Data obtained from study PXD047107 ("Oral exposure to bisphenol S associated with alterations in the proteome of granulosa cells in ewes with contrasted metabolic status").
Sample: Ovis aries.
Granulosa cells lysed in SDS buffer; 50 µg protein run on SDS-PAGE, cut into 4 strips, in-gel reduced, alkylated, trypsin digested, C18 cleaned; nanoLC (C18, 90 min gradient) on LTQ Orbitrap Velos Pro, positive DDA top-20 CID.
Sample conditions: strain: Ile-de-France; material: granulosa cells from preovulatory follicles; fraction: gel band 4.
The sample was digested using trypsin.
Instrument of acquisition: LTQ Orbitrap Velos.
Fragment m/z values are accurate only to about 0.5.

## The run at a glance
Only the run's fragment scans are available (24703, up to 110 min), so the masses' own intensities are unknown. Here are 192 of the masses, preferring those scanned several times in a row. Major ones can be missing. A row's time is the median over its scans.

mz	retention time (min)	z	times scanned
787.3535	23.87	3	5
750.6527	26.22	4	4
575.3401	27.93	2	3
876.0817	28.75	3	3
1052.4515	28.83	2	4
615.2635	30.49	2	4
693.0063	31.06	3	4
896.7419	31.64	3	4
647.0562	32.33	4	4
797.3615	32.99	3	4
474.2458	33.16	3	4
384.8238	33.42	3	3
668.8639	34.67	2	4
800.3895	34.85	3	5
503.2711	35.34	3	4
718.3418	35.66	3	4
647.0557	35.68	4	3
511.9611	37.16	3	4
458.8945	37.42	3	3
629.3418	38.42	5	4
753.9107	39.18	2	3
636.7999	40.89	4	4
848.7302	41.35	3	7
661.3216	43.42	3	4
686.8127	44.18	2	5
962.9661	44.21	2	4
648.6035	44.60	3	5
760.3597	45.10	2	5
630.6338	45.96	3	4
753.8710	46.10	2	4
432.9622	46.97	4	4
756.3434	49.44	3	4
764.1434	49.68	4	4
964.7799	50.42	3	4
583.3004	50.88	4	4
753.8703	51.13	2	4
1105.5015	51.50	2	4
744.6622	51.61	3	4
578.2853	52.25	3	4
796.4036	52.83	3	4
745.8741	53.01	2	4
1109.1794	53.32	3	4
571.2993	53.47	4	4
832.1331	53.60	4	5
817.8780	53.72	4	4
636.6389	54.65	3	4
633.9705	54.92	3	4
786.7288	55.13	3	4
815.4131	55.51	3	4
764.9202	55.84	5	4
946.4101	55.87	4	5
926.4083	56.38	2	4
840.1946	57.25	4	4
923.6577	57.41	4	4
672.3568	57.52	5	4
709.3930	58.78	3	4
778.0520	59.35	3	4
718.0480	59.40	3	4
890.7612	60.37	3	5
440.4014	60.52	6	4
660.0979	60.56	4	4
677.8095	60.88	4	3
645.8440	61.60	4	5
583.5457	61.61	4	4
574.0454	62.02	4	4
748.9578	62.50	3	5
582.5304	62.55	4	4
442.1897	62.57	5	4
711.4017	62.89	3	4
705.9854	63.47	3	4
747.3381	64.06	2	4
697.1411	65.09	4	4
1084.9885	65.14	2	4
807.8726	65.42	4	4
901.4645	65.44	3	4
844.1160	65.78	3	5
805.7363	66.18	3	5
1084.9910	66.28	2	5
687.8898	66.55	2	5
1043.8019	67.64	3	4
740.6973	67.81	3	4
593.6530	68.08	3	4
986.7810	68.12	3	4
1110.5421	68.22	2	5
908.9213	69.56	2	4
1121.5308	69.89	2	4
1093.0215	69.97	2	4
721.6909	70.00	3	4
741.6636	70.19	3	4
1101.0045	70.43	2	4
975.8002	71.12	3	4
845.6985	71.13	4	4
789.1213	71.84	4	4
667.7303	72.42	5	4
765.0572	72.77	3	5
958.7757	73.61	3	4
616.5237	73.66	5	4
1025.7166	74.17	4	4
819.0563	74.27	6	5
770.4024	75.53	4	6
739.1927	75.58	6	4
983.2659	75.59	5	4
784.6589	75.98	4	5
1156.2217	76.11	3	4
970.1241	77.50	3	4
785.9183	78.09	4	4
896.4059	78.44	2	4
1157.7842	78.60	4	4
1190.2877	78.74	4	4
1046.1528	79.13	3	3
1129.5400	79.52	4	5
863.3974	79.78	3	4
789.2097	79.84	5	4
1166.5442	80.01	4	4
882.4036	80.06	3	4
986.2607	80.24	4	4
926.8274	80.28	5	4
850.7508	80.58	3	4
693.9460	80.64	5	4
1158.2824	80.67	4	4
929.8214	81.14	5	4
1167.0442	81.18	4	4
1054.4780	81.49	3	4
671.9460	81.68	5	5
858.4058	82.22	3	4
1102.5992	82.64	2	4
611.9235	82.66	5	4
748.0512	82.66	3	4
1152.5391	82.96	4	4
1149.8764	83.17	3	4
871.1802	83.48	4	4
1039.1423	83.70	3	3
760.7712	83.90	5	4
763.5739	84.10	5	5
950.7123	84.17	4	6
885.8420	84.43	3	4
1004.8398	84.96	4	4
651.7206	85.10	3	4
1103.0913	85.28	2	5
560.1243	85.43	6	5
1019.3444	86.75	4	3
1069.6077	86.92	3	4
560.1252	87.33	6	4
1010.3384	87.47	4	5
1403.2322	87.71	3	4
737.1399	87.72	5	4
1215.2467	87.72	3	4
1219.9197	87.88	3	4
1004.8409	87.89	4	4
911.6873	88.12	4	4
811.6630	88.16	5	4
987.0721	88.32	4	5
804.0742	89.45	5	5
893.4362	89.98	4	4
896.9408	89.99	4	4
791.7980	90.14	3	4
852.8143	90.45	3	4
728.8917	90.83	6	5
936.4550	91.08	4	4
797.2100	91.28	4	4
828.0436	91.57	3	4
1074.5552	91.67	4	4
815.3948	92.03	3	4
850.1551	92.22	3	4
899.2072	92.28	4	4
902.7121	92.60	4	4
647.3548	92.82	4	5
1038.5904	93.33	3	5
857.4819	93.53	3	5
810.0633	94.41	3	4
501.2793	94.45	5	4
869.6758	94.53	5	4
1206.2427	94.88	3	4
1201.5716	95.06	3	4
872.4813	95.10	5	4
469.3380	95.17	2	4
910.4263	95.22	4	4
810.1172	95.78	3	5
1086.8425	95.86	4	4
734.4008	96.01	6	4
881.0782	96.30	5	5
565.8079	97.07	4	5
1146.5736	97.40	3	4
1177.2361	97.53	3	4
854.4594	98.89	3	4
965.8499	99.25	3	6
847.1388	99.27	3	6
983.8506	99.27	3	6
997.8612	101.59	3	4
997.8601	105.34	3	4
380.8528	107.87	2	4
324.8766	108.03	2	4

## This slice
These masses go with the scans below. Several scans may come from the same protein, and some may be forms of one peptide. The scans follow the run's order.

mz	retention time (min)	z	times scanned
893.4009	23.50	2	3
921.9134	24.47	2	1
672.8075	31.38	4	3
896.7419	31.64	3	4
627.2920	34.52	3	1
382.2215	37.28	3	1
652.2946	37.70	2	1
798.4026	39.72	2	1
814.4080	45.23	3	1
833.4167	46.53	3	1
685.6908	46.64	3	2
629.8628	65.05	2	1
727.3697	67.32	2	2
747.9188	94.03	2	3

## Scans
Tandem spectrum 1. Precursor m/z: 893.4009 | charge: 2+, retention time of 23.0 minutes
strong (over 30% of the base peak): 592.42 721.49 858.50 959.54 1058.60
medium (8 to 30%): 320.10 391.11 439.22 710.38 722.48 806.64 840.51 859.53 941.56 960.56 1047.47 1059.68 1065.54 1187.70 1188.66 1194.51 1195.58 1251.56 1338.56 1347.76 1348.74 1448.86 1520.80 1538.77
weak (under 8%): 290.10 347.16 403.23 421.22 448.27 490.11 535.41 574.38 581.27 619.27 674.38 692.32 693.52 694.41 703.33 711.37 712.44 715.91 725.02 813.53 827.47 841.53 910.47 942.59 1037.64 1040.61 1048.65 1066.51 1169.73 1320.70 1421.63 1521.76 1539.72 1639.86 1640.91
Leading candidate: SSYTC(+57.02)EVTHEGSTVTK 99%
Source protein: Ig-like domain-containing protein (JEQ12_007521, A0A836CU14)
Peak labels: 959.54 y9, 858.50 y8, 1058.60 y10, 721.49 y7, 592.42 y6, 1194.51 b10, 1187.70 y11, 960.56 y9 13C, 1347.76 y12, 1059.68 y10 13C, 1520.80 b14-H2O, 941.56 y9-H2O, 859.53 y8 13C, 1538.77 b14, 1047.47 b9-H2O, 1195.58 b10 13C, 1348.74 y12 13C, 1251.56 b11, 806.64 y14^2, 1065.54 b9, 1188.66 y11 13C, 710.38 b6-H2O, 439.22 b4, 320.10 b3-H2O, 840.51 y8-H2O, 722.48 y7 13C, 1338.56 b12, 1448.86 y13, 1040.61 y10-H2O, 1640.91 b15 13C, 1066.51 b9 13C, 725.02 y13^2, 1639.86 b15, 1421.63 b13-H2O, 1539.72 b14 13C, 347.16 y3, 448.27 y4, 535.41 y5, 421.22 b4-H2O, 827.47 b7, 1521.76 b14-H2O 13C, 711.37 b6-H2O 13C, 1048.65 b9-H2O 13C, 715.91 y13-H2O^2, 574.38 y6-H2O, 1169.73 y11-H2O, 1320.70 b12-H2O, 910.47 b8-H2O, 674.38 y12^2, 581.27 b5-H2O

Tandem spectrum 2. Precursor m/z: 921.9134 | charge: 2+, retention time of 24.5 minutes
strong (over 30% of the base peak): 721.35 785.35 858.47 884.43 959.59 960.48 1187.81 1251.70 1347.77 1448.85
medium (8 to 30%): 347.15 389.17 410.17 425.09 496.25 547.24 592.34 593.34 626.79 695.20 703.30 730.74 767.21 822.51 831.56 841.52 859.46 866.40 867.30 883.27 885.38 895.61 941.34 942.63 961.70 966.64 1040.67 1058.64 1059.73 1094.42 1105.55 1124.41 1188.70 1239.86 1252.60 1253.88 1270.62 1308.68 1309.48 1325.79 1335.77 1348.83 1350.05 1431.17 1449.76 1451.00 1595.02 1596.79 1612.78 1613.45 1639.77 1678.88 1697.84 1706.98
Against scan 1, this peptide measures about 57.03 Da heavier. Recurring here: that scan's y6, y7, y8, y9, y10, y11, y12 and y13. Moved by the same mass: that scan's b4 to 496.25, b7 to 884.43, b10 to 1251.70, b11 to 1308.68.
Leading candidate: (+57.02)-SSYTC(+57.02)EVTHEGSTVTK 60%; another sequence or form 40%
Source protein: Ig-like domain-containing protein (JEQ12_007521, A0A836CU14), if the peptide is right
Peak labels: 959.59 y9, 960.48 y9 13C, 858.47 y8, 721.35 y7, 1347.77 y12, 884.43 b7, 785.35 b6, 1448.85 y13, 1251.70 b10, 1187.81 y11, 592.34 y6, 1308.68 b11, 1348.83 y12 13C, 1252.60 b10 13C, 859.46 y8 13C, 767.21 b6-H2O, 1058.64 y10, 885.38 b7 13C, 1188.70 y11 13C, 866.40 b7-H2O, 1678.88 b15-H2O, 1449.76 y13 13C, 1040.67 y10-H2O, 347.15 y3, 942.63 y9-NH3, 867.30 b7-H2O 13C, 496.25 b4

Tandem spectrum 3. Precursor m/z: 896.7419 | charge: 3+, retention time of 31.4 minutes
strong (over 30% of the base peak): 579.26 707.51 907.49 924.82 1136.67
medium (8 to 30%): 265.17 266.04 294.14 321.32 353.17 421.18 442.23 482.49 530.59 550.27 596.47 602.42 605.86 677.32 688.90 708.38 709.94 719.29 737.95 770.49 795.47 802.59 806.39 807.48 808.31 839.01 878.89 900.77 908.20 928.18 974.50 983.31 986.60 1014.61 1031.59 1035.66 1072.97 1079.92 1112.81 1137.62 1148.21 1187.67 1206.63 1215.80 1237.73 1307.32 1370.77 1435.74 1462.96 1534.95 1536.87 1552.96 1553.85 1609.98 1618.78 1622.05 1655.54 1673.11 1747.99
Leading candidate: SSYTC(+57.02)EVTHE(+14.02)GSTVTKTVKPSEC(+57.02)S 20%; SSYTC(+57.02)E(+14.02)VTHEGSTVTKTVKPSEC(+57.02)S 10%; another sequence or form 70%
The fragments leave the site open.
Source protein: Ig-like domain-containing protein (JEQ12_007521, A0A836CU14), if the peptide is right
Peak labels (best match): 579.26 y5, 907.49 y8, 707.51 y6, 1136.67 y10, 1035.66 y9, 421.18 b4-H2O, 806.39 y7, 1137.62 y10 13C, 708.38 y6 13C, 266.04 y2, 839.01 y22^3, 482.49 y4

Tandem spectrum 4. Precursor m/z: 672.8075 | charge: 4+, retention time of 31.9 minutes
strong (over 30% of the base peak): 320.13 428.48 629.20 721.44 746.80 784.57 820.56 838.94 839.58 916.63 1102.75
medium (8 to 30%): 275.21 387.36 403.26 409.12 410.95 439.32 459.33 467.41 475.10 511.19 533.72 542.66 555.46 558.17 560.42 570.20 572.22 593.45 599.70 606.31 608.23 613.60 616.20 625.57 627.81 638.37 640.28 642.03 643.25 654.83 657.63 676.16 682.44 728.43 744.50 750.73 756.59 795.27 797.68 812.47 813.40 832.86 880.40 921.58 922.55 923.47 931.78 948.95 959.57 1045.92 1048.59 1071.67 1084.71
Leading candidate: SSYTC(+57.02)EVTHEGSTVTKTVKPSEC(+71.04)S 70%; another sequence or form 30%
Source protein: Ig-like domain-containing protein (JEQ12_007521, A0A836CU14), if the peptide is right
Peak labels: 784.57 y21^3, 838.94 y22^3, 721.44 y6, 820.56 y7, 593.45 y5, 728.43 b6, 921.58 y8, 625.57 y11^2, 931.78 y17^2, 1045.92 y19^2, 1048.59 b19^2 or b9-NH3, 676.16 y12^2, 410.95 y7^2, 439.32 b4, 812.47 y15^2, 922.55 y8 13C

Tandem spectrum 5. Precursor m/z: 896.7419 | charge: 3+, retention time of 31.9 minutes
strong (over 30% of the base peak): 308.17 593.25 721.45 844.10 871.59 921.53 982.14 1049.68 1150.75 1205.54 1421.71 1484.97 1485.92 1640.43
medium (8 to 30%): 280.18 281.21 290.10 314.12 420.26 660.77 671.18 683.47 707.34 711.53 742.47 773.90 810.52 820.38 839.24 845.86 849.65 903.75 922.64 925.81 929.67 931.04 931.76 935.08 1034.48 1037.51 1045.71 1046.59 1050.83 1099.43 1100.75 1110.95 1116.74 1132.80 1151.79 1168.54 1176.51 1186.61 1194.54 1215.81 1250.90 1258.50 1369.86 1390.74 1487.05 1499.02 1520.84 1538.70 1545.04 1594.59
Leading candidate: SSYTC(+57.02)EVTHEGSTVTKTVKPSEC(+71.04)S 40%; another sequence or form 60%
Source protein: Ig-like domain-containing protein (JEQ12_007521, A0A836CU14), if the peptide is right
Peak labels: 593.25 y5, 921.53 y8, 1150.75 y10, 1049.68 y9, 1205.54 b22^2, 721.45 y6, 1421.71 b13-H2O, 922.64 y8 13C, 1194.54 b10, 935.08 b17^2, 1045.71 y19^2, 711.53 b13-H2O^2, 1037.51 a9, 1176.51 b10-H2O or y21^2, 820.38 b15^2 or y7, 1151.79 y10 13C, 1116.74 y20-H2O^2, 1050.83 y9 13C, 280.18 y2, 1538.70 b14, 931.76 y17^2

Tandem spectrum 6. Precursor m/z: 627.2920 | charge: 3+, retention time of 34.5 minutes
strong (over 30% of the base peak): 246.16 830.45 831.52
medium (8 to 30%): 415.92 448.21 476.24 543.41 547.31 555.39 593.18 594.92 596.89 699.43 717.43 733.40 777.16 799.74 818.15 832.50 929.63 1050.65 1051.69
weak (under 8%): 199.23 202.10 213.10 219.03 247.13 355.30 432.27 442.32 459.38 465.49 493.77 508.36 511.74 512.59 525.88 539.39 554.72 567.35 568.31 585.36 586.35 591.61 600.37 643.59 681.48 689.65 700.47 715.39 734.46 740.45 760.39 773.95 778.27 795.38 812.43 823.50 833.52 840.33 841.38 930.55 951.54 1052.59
Leading candidate: AM(+15.99)DNM(+15.99)TVRVPDAVSDAR 99%
Source protein: Adrenodoxin (FDX1, P29330)
Peak labels: 830.45 y8, 246.16 y2, 1050.65 b9, 543.41 y10^2, 476.24 b8^2, 733.40 y7, 547.31 y5, 818.15 b15^2, 448.21 y4 or b4, 415.92 y8^2, 1051.69 b9 13C, 929.63 y9, 593.18 y11^2, 773.95 y14^2, 951.54 b8, 760.39 b14^2, 643.59 y12^2, 525.88 b9^2, 219.03 b2, 600.37 y6-H2O, 812.43 y8-H2O, 715.39 y7-H2O, 734.46 y7 13C, 795.38 b7, 465.49 y9^2, 930.55 y9 13C

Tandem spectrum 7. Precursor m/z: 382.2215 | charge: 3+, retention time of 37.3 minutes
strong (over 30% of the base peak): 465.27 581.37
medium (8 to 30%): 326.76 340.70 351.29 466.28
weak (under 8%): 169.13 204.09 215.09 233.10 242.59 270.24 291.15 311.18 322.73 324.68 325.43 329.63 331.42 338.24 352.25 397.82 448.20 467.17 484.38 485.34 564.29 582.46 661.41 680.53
Leading candidate: RGGHGVHLRR 80%; another sequence or form 20%
Source protein: Cornichon family AMPA receptor auxiliary protein 2 (CNIH2, A0AC11E9X9), if the peptide is right
Peak labels: 465.27 b5, 581.37 y4, 340.70 y5^2, 351.29 b7^2, 291.15 y4^2, 448.20 b5-NH3, 582.46 y4 13C, 233.10 b5^2, 331.42 y2, 564.29 b6

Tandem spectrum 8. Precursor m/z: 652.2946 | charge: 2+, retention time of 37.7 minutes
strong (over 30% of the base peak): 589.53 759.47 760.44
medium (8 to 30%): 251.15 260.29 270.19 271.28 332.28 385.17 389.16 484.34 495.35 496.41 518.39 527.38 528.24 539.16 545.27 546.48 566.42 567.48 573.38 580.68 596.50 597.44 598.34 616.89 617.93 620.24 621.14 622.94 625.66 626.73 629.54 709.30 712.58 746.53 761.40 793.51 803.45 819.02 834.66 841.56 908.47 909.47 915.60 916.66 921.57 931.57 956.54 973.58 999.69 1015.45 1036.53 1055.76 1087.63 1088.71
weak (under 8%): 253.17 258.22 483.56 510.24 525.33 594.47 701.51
Leading candidate: TDGDGVYTFNSK 85%; another sequence or form 15%
Source protein: Uncharacterized protein (LOC101102413, A0AC11BIC9)
Peak labels: 759.47 y6, 527.38 b6-H2O, 545.27 b6, 596.50 y5, 915.60 y8, 1087.63 y10, 389.16 b4, 495.35 y4, 956.54 b9, 841.56 y7-NH3

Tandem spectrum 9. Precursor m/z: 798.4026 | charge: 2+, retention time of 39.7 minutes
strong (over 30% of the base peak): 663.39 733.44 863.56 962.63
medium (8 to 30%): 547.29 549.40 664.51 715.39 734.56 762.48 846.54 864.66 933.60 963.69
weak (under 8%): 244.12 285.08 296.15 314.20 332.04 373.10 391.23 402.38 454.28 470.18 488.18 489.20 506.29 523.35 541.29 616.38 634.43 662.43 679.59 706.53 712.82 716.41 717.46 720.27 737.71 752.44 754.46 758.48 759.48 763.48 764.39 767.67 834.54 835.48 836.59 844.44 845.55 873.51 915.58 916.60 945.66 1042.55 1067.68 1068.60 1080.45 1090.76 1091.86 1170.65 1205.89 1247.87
Leading candidate: SSSEDKVTVNFINR 99%
Source protein: Adrenodoxin (FDX1, P29330)
Peak labels: 863.56 y7, 962.63 y8, 663.39 y5, 733.44 b7, 864.66 y7 13C, 963.69 y8 13C, 762.48 y6, 549.40 y4, 715.39 b7-H2O, 933.60 b9, 664.51 y5 13C, 734.56 b7 13C, 846.54 y7-NH3, 1205.89 y10, 1090.76 y9, 763.48 y6 13C, 506.29 b5, 834.54 b8, 488.18 b5-H2O, 244.12 b3-H2O, 616.38 b6-H2O, 1091.86 y9 13C, 391.23 b4, 402.38 y3, 915.58 b9-H2O, 634.43 b6, 945.66 y8-NH3

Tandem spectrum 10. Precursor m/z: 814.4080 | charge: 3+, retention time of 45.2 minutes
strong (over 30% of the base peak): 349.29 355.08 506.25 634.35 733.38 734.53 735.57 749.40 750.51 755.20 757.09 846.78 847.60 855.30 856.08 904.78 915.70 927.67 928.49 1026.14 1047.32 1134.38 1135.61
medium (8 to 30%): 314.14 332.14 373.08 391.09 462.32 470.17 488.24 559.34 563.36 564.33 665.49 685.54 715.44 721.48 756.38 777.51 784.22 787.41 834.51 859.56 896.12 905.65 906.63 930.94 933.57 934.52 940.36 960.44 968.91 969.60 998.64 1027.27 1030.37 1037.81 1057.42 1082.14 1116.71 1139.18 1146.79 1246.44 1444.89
Against scan 9, this peptide measures about 845.41 Da heavier. The peaks in common include that scan's b4, b5, b6, b7, b8 and b9.
Leading candidate: SSSEDKVTVNFINRDGETLTTK 99%
Source protein: Adrenodoxin (FDX1, P29330)
Peak labels: 904.78 y16^2, 733.38 b7, 749.40 y7, 855.30 y15^2, 349.29 y3, 1134.38 y20^2, 755.20 y13^2, 1026.14 y18^2, 506.25 b5, 734.53 b7 13C, 1047.32 b19^2, 750.51 y7 13C, 634.35 b6, 846.78 b15^2, 930.94 b17-H2O^2, 715.44 b7-H2O, 968.91 y17^2, 933.57 b9, 332.14 y3-NH3, 940.36 b17^2, 462.32 y4, 488.24 b5-H2O, 1139.18 b21-H2O^2, 563.36 y5, 834.51 b8, 373.08 b4-H2O, 391.09 b4

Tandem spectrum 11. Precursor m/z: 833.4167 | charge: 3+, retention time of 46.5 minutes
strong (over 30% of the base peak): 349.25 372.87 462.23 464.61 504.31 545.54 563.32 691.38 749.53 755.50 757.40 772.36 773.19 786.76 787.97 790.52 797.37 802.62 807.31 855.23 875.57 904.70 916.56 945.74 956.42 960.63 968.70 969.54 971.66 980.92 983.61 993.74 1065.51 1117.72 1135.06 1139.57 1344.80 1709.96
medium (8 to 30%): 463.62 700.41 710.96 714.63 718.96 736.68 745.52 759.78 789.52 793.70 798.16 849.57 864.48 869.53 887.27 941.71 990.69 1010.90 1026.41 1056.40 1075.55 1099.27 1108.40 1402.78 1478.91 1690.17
Against scan 10, this peptide measures about 57.03 Da heavier. Shared peaks include scan 10's y3, y7, y15^2, y16^2 and y18^2. Moved by the same mass, divided by the ion's charge: that scan's b5 to 563.32, b6 to 691.38, b7 to 790.52, b9 to 990.69, b15^2 to 875.57.
Leading candidate: (+57.02)-SSSEDKVTVNFINRDGETLTTK 65%; another sequence or form 35%
Source protein: Adrenodoxin (FDX1, P29330), if the peptide is right
Peak labels: 563.32 b5, 855.23 y15^2, 790.52 b7, 749.53 y7, 968.70 b17^2 or y17^2, 904.70 y16^2, 691.38 b6, 349.25 y3, 875.57 b15^2, 864.48 y8, 1026.41 y18^2, 1478.91 b13, 1075.55 b19^2, 990.69 b9

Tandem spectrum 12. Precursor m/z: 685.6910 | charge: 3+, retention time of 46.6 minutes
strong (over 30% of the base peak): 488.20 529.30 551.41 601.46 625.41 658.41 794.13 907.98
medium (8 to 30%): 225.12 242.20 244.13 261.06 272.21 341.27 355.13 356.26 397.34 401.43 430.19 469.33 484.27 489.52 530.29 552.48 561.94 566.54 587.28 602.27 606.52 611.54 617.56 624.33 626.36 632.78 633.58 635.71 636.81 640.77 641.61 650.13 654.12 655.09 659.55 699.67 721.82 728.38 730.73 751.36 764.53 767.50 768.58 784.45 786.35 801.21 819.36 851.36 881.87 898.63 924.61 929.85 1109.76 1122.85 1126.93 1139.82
Leading candidate: IQINPQNKADFQGISPER 99%
Source protein: Defender against cell death 1 (DAD1, A0AC11DQ54)
Peak labels: 658.41 y6, 488.20 y4, 601.46 y5, 794.13 y14^2, 551.41 y10-H2O^2, 786.35 y7, 242.20 b2, 659.55 y6 13C, 784.45 b14^2, 355.13 b3, 699.67 b12^2, 635.71 b11^2, 561.94 b10^2, 225.12 b2-NH3, 469.33 b4, 602.27 y5 13C, 624.33 y11^2

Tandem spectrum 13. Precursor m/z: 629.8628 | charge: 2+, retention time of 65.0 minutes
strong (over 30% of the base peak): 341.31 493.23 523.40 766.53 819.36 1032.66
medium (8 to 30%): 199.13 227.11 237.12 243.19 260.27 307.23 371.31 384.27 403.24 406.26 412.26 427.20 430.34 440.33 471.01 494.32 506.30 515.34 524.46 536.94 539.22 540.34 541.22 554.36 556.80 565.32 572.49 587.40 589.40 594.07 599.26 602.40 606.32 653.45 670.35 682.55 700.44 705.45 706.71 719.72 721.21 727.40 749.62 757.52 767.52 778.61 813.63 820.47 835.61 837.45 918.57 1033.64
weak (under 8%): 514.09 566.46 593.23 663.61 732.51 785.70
Leading candidate: LINVNVLSVC(+57.02)K 99%
Source protein: Hydroxysteroid 17-beta dehydrogenase 12 (HSD17B12, A0AC11DS76)
Peak labels: 493.23 y4, 1032.66 y9, 819.36 y7, 766.53 b7, 341.31 b3, 606.32 y5, 705.45 y6, 440.33 b4, 227.11 b2, 199.13 a2, 412.26 a4, 653.45 b6, 1033.64 y9 13C, 918.57 y8, 820.47 y7 13C, 307.23 y2, 554.36 b5, 767.52 b7 13C, 406.26 y3, 494.32 y4 13C, 835.61 b8-H2O

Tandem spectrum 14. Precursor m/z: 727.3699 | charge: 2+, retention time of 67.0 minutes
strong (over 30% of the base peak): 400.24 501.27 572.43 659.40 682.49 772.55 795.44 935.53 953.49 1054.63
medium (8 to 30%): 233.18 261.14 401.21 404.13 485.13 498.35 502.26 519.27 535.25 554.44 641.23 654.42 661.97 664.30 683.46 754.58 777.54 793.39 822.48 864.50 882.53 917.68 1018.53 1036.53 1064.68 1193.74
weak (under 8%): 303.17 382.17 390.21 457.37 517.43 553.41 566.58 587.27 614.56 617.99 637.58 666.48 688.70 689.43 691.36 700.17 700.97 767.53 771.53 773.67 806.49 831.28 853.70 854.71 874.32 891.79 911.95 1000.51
Leading candidate: FLEEYLSATPQR 99%
Source protein: Defender against cell death 1 (DAD1, A0AC11DQ54)
Peak labels: 501.27 y4, 659.40 y6, 400.24 y3, 772.55 y7, 572.43 y5, 935.53 y8, 795.44 b6, 953.49 b8, 1054.63 b9, 682.49 b5, 882.53 b7, 1036.53 b9-H2O, 1064.68 y9, 1193.74 y10, 233.18 a2, 554.44 y5-H2O, 261.14 b2, 519.27 b4, 664.30 b5-H2O, 502.26 y4 13C, 401.21 y3 13C, 864.50 b7-H2O, 683.46 b5 13C, 777.54 b6-H2O, 773.67 y7 13C, 390.21 b3, 767.53 a6, 382.17 y3-H2O, 303.17 y2

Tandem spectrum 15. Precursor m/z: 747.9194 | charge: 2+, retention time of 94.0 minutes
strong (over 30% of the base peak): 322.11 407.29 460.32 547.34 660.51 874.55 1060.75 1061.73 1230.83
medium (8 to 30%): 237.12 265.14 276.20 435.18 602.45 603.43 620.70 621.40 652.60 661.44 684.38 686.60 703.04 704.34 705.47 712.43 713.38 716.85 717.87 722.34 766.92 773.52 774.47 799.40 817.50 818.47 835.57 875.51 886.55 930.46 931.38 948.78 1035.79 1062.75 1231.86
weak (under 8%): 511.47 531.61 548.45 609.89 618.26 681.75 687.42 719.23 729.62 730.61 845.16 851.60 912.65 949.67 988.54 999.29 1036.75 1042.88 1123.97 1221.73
Leading candidate: TYGIWTLLSSVVR 99%
Source protein: Uncharacterized protein (A0AC11C482)
Peak labels: 1060.75 y9, 547.34 y5, 660.51 y6, 874.55 y8, 460.32 y4, 1061.73 y9 13C, 1230.83 y11, 322.11 b3, 407.29 a4, 237.12 a2, 435.18 b4, 930.46 b8-H2O, 773.52 y7, 817.50 b7-H2O, 621.40 b5, 603.43 b5-H2O, 661.44 y6 13C, 931.38 b8-H2O 13C, 948.78 b8, 835.57 b7, 1231.86 y11 13C, 704.34 b6-H2O, 722.34 b6, 818.47 b7-H2O 13C, 265.14 b2, 875.51 y8 13C, 1035.79 b9, 949.67 b8 13C, 1221.73 b11, 548.45 y5 13C

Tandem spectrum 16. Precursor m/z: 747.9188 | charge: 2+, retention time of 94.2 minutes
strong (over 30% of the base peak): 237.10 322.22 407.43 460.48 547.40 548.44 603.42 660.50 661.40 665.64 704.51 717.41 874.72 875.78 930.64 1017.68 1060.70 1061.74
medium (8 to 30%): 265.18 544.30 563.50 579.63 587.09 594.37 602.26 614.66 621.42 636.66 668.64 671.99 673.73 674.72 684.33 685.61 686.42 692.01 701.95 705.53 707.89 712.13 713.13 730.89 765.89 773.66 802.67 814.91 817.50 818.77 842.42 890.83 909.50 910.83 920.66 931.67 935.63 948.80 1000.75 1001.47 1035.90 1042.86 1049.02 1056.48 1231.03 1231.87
The same precursor as scan 15 and at about the same time. Shared peaks include that scan's b3, b5, y4, y5, y6, y7, y8 and y9.
Leading candidate: TYGIWTLLSSVVR 99%
Source protein: Uncharacterized protein (A0AC11C482)
Peak labels: 1060.70 y9, 547.40 y5, 874.72 y8, 660.50 y6, 460.48 y4, 1061.74 y9 13C, 237.10 a2, 875.78 y8 13C, 322.22 b3, 603.42 b5-H2O, 661.40 y6 13C, 548.44 y5 13C, 817.50 b7-H2O, 621.42 b5, 265.18 b2, 773.66 y7

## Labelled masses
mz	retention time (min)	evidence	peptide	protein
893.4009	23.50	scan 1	SSYTC(+57.02)EVTHEGSTVTK	Ig-like domain-containing protein (A0A836CU14)
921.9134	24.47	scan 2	(+57.02)-SSYTC(+57.02)EVTHEGSTVTK (uncertain)	Ig-like domain-containing protein (A0A836CU14), if the peptide is right
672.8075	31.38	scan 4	SSYTC(+57.02)EVTHEGSTVTKTVKPSEC(+71.04)S (uncertain)	Ig-like domain-containing protein (A0A836CU14), if the peptide is right
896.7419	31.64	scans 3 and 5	SSYTC(+57.02)EVTHEGSTVTKTVKPSEC(+71.04)S (only a guess)	Ig-like domain-containing protein (A0A836CU14), if the peptide is right
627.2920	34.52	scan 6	AM(+15.99)DNM(+15.99)TVRVPDAVSDAR	FDX1
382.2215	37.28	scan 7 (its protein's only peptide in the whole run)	RGGHGVHLRR (uncertain)	CNIH2, if the peptide is right (rests on one peptide)
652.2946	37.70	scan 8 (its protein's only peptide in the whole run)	TDGDGVYTFNSK	Uncharacterized protein (A0AC11BIC9) (rests on one peptide)
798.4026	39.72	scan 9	SSSEDKVTVNFINR	FDX1
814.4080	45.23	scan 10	SSSEDKVTVNFINRDGETLTTK	FDX1
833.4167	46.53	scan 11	(+57.02)-SSSEDKVTVNFINRDGETLTTK (uncertain)	FDX1, if the peptide is right
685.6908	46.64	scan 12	IQINPQNKADFQGISPER	DAD1
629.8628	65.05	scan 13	LINVNVLSVC(+57.02)K	HSD17B12
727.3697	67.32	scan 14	FLEEYLSATPQR	DAD1
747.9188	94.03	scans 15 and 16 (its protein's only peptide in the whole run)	TYGIWTLLSSVVR	Uncharacterized protein (A0AC11C482) (rests on one peptide)

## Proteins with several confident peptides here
- Scans 6, 9 and 10: 3 peptides of Adrenodoxin (FDX1, P29330). These scans cover residues 1-22 and 99-115 of its 128 residues. Scan 11 may belong here too.
- Scans 12 and 14: 2 peptides of Defender against cell death 1 (DAD1, A0AC11DQ54). These scans cover residues 12-23 and 75-92 of its 113 residues.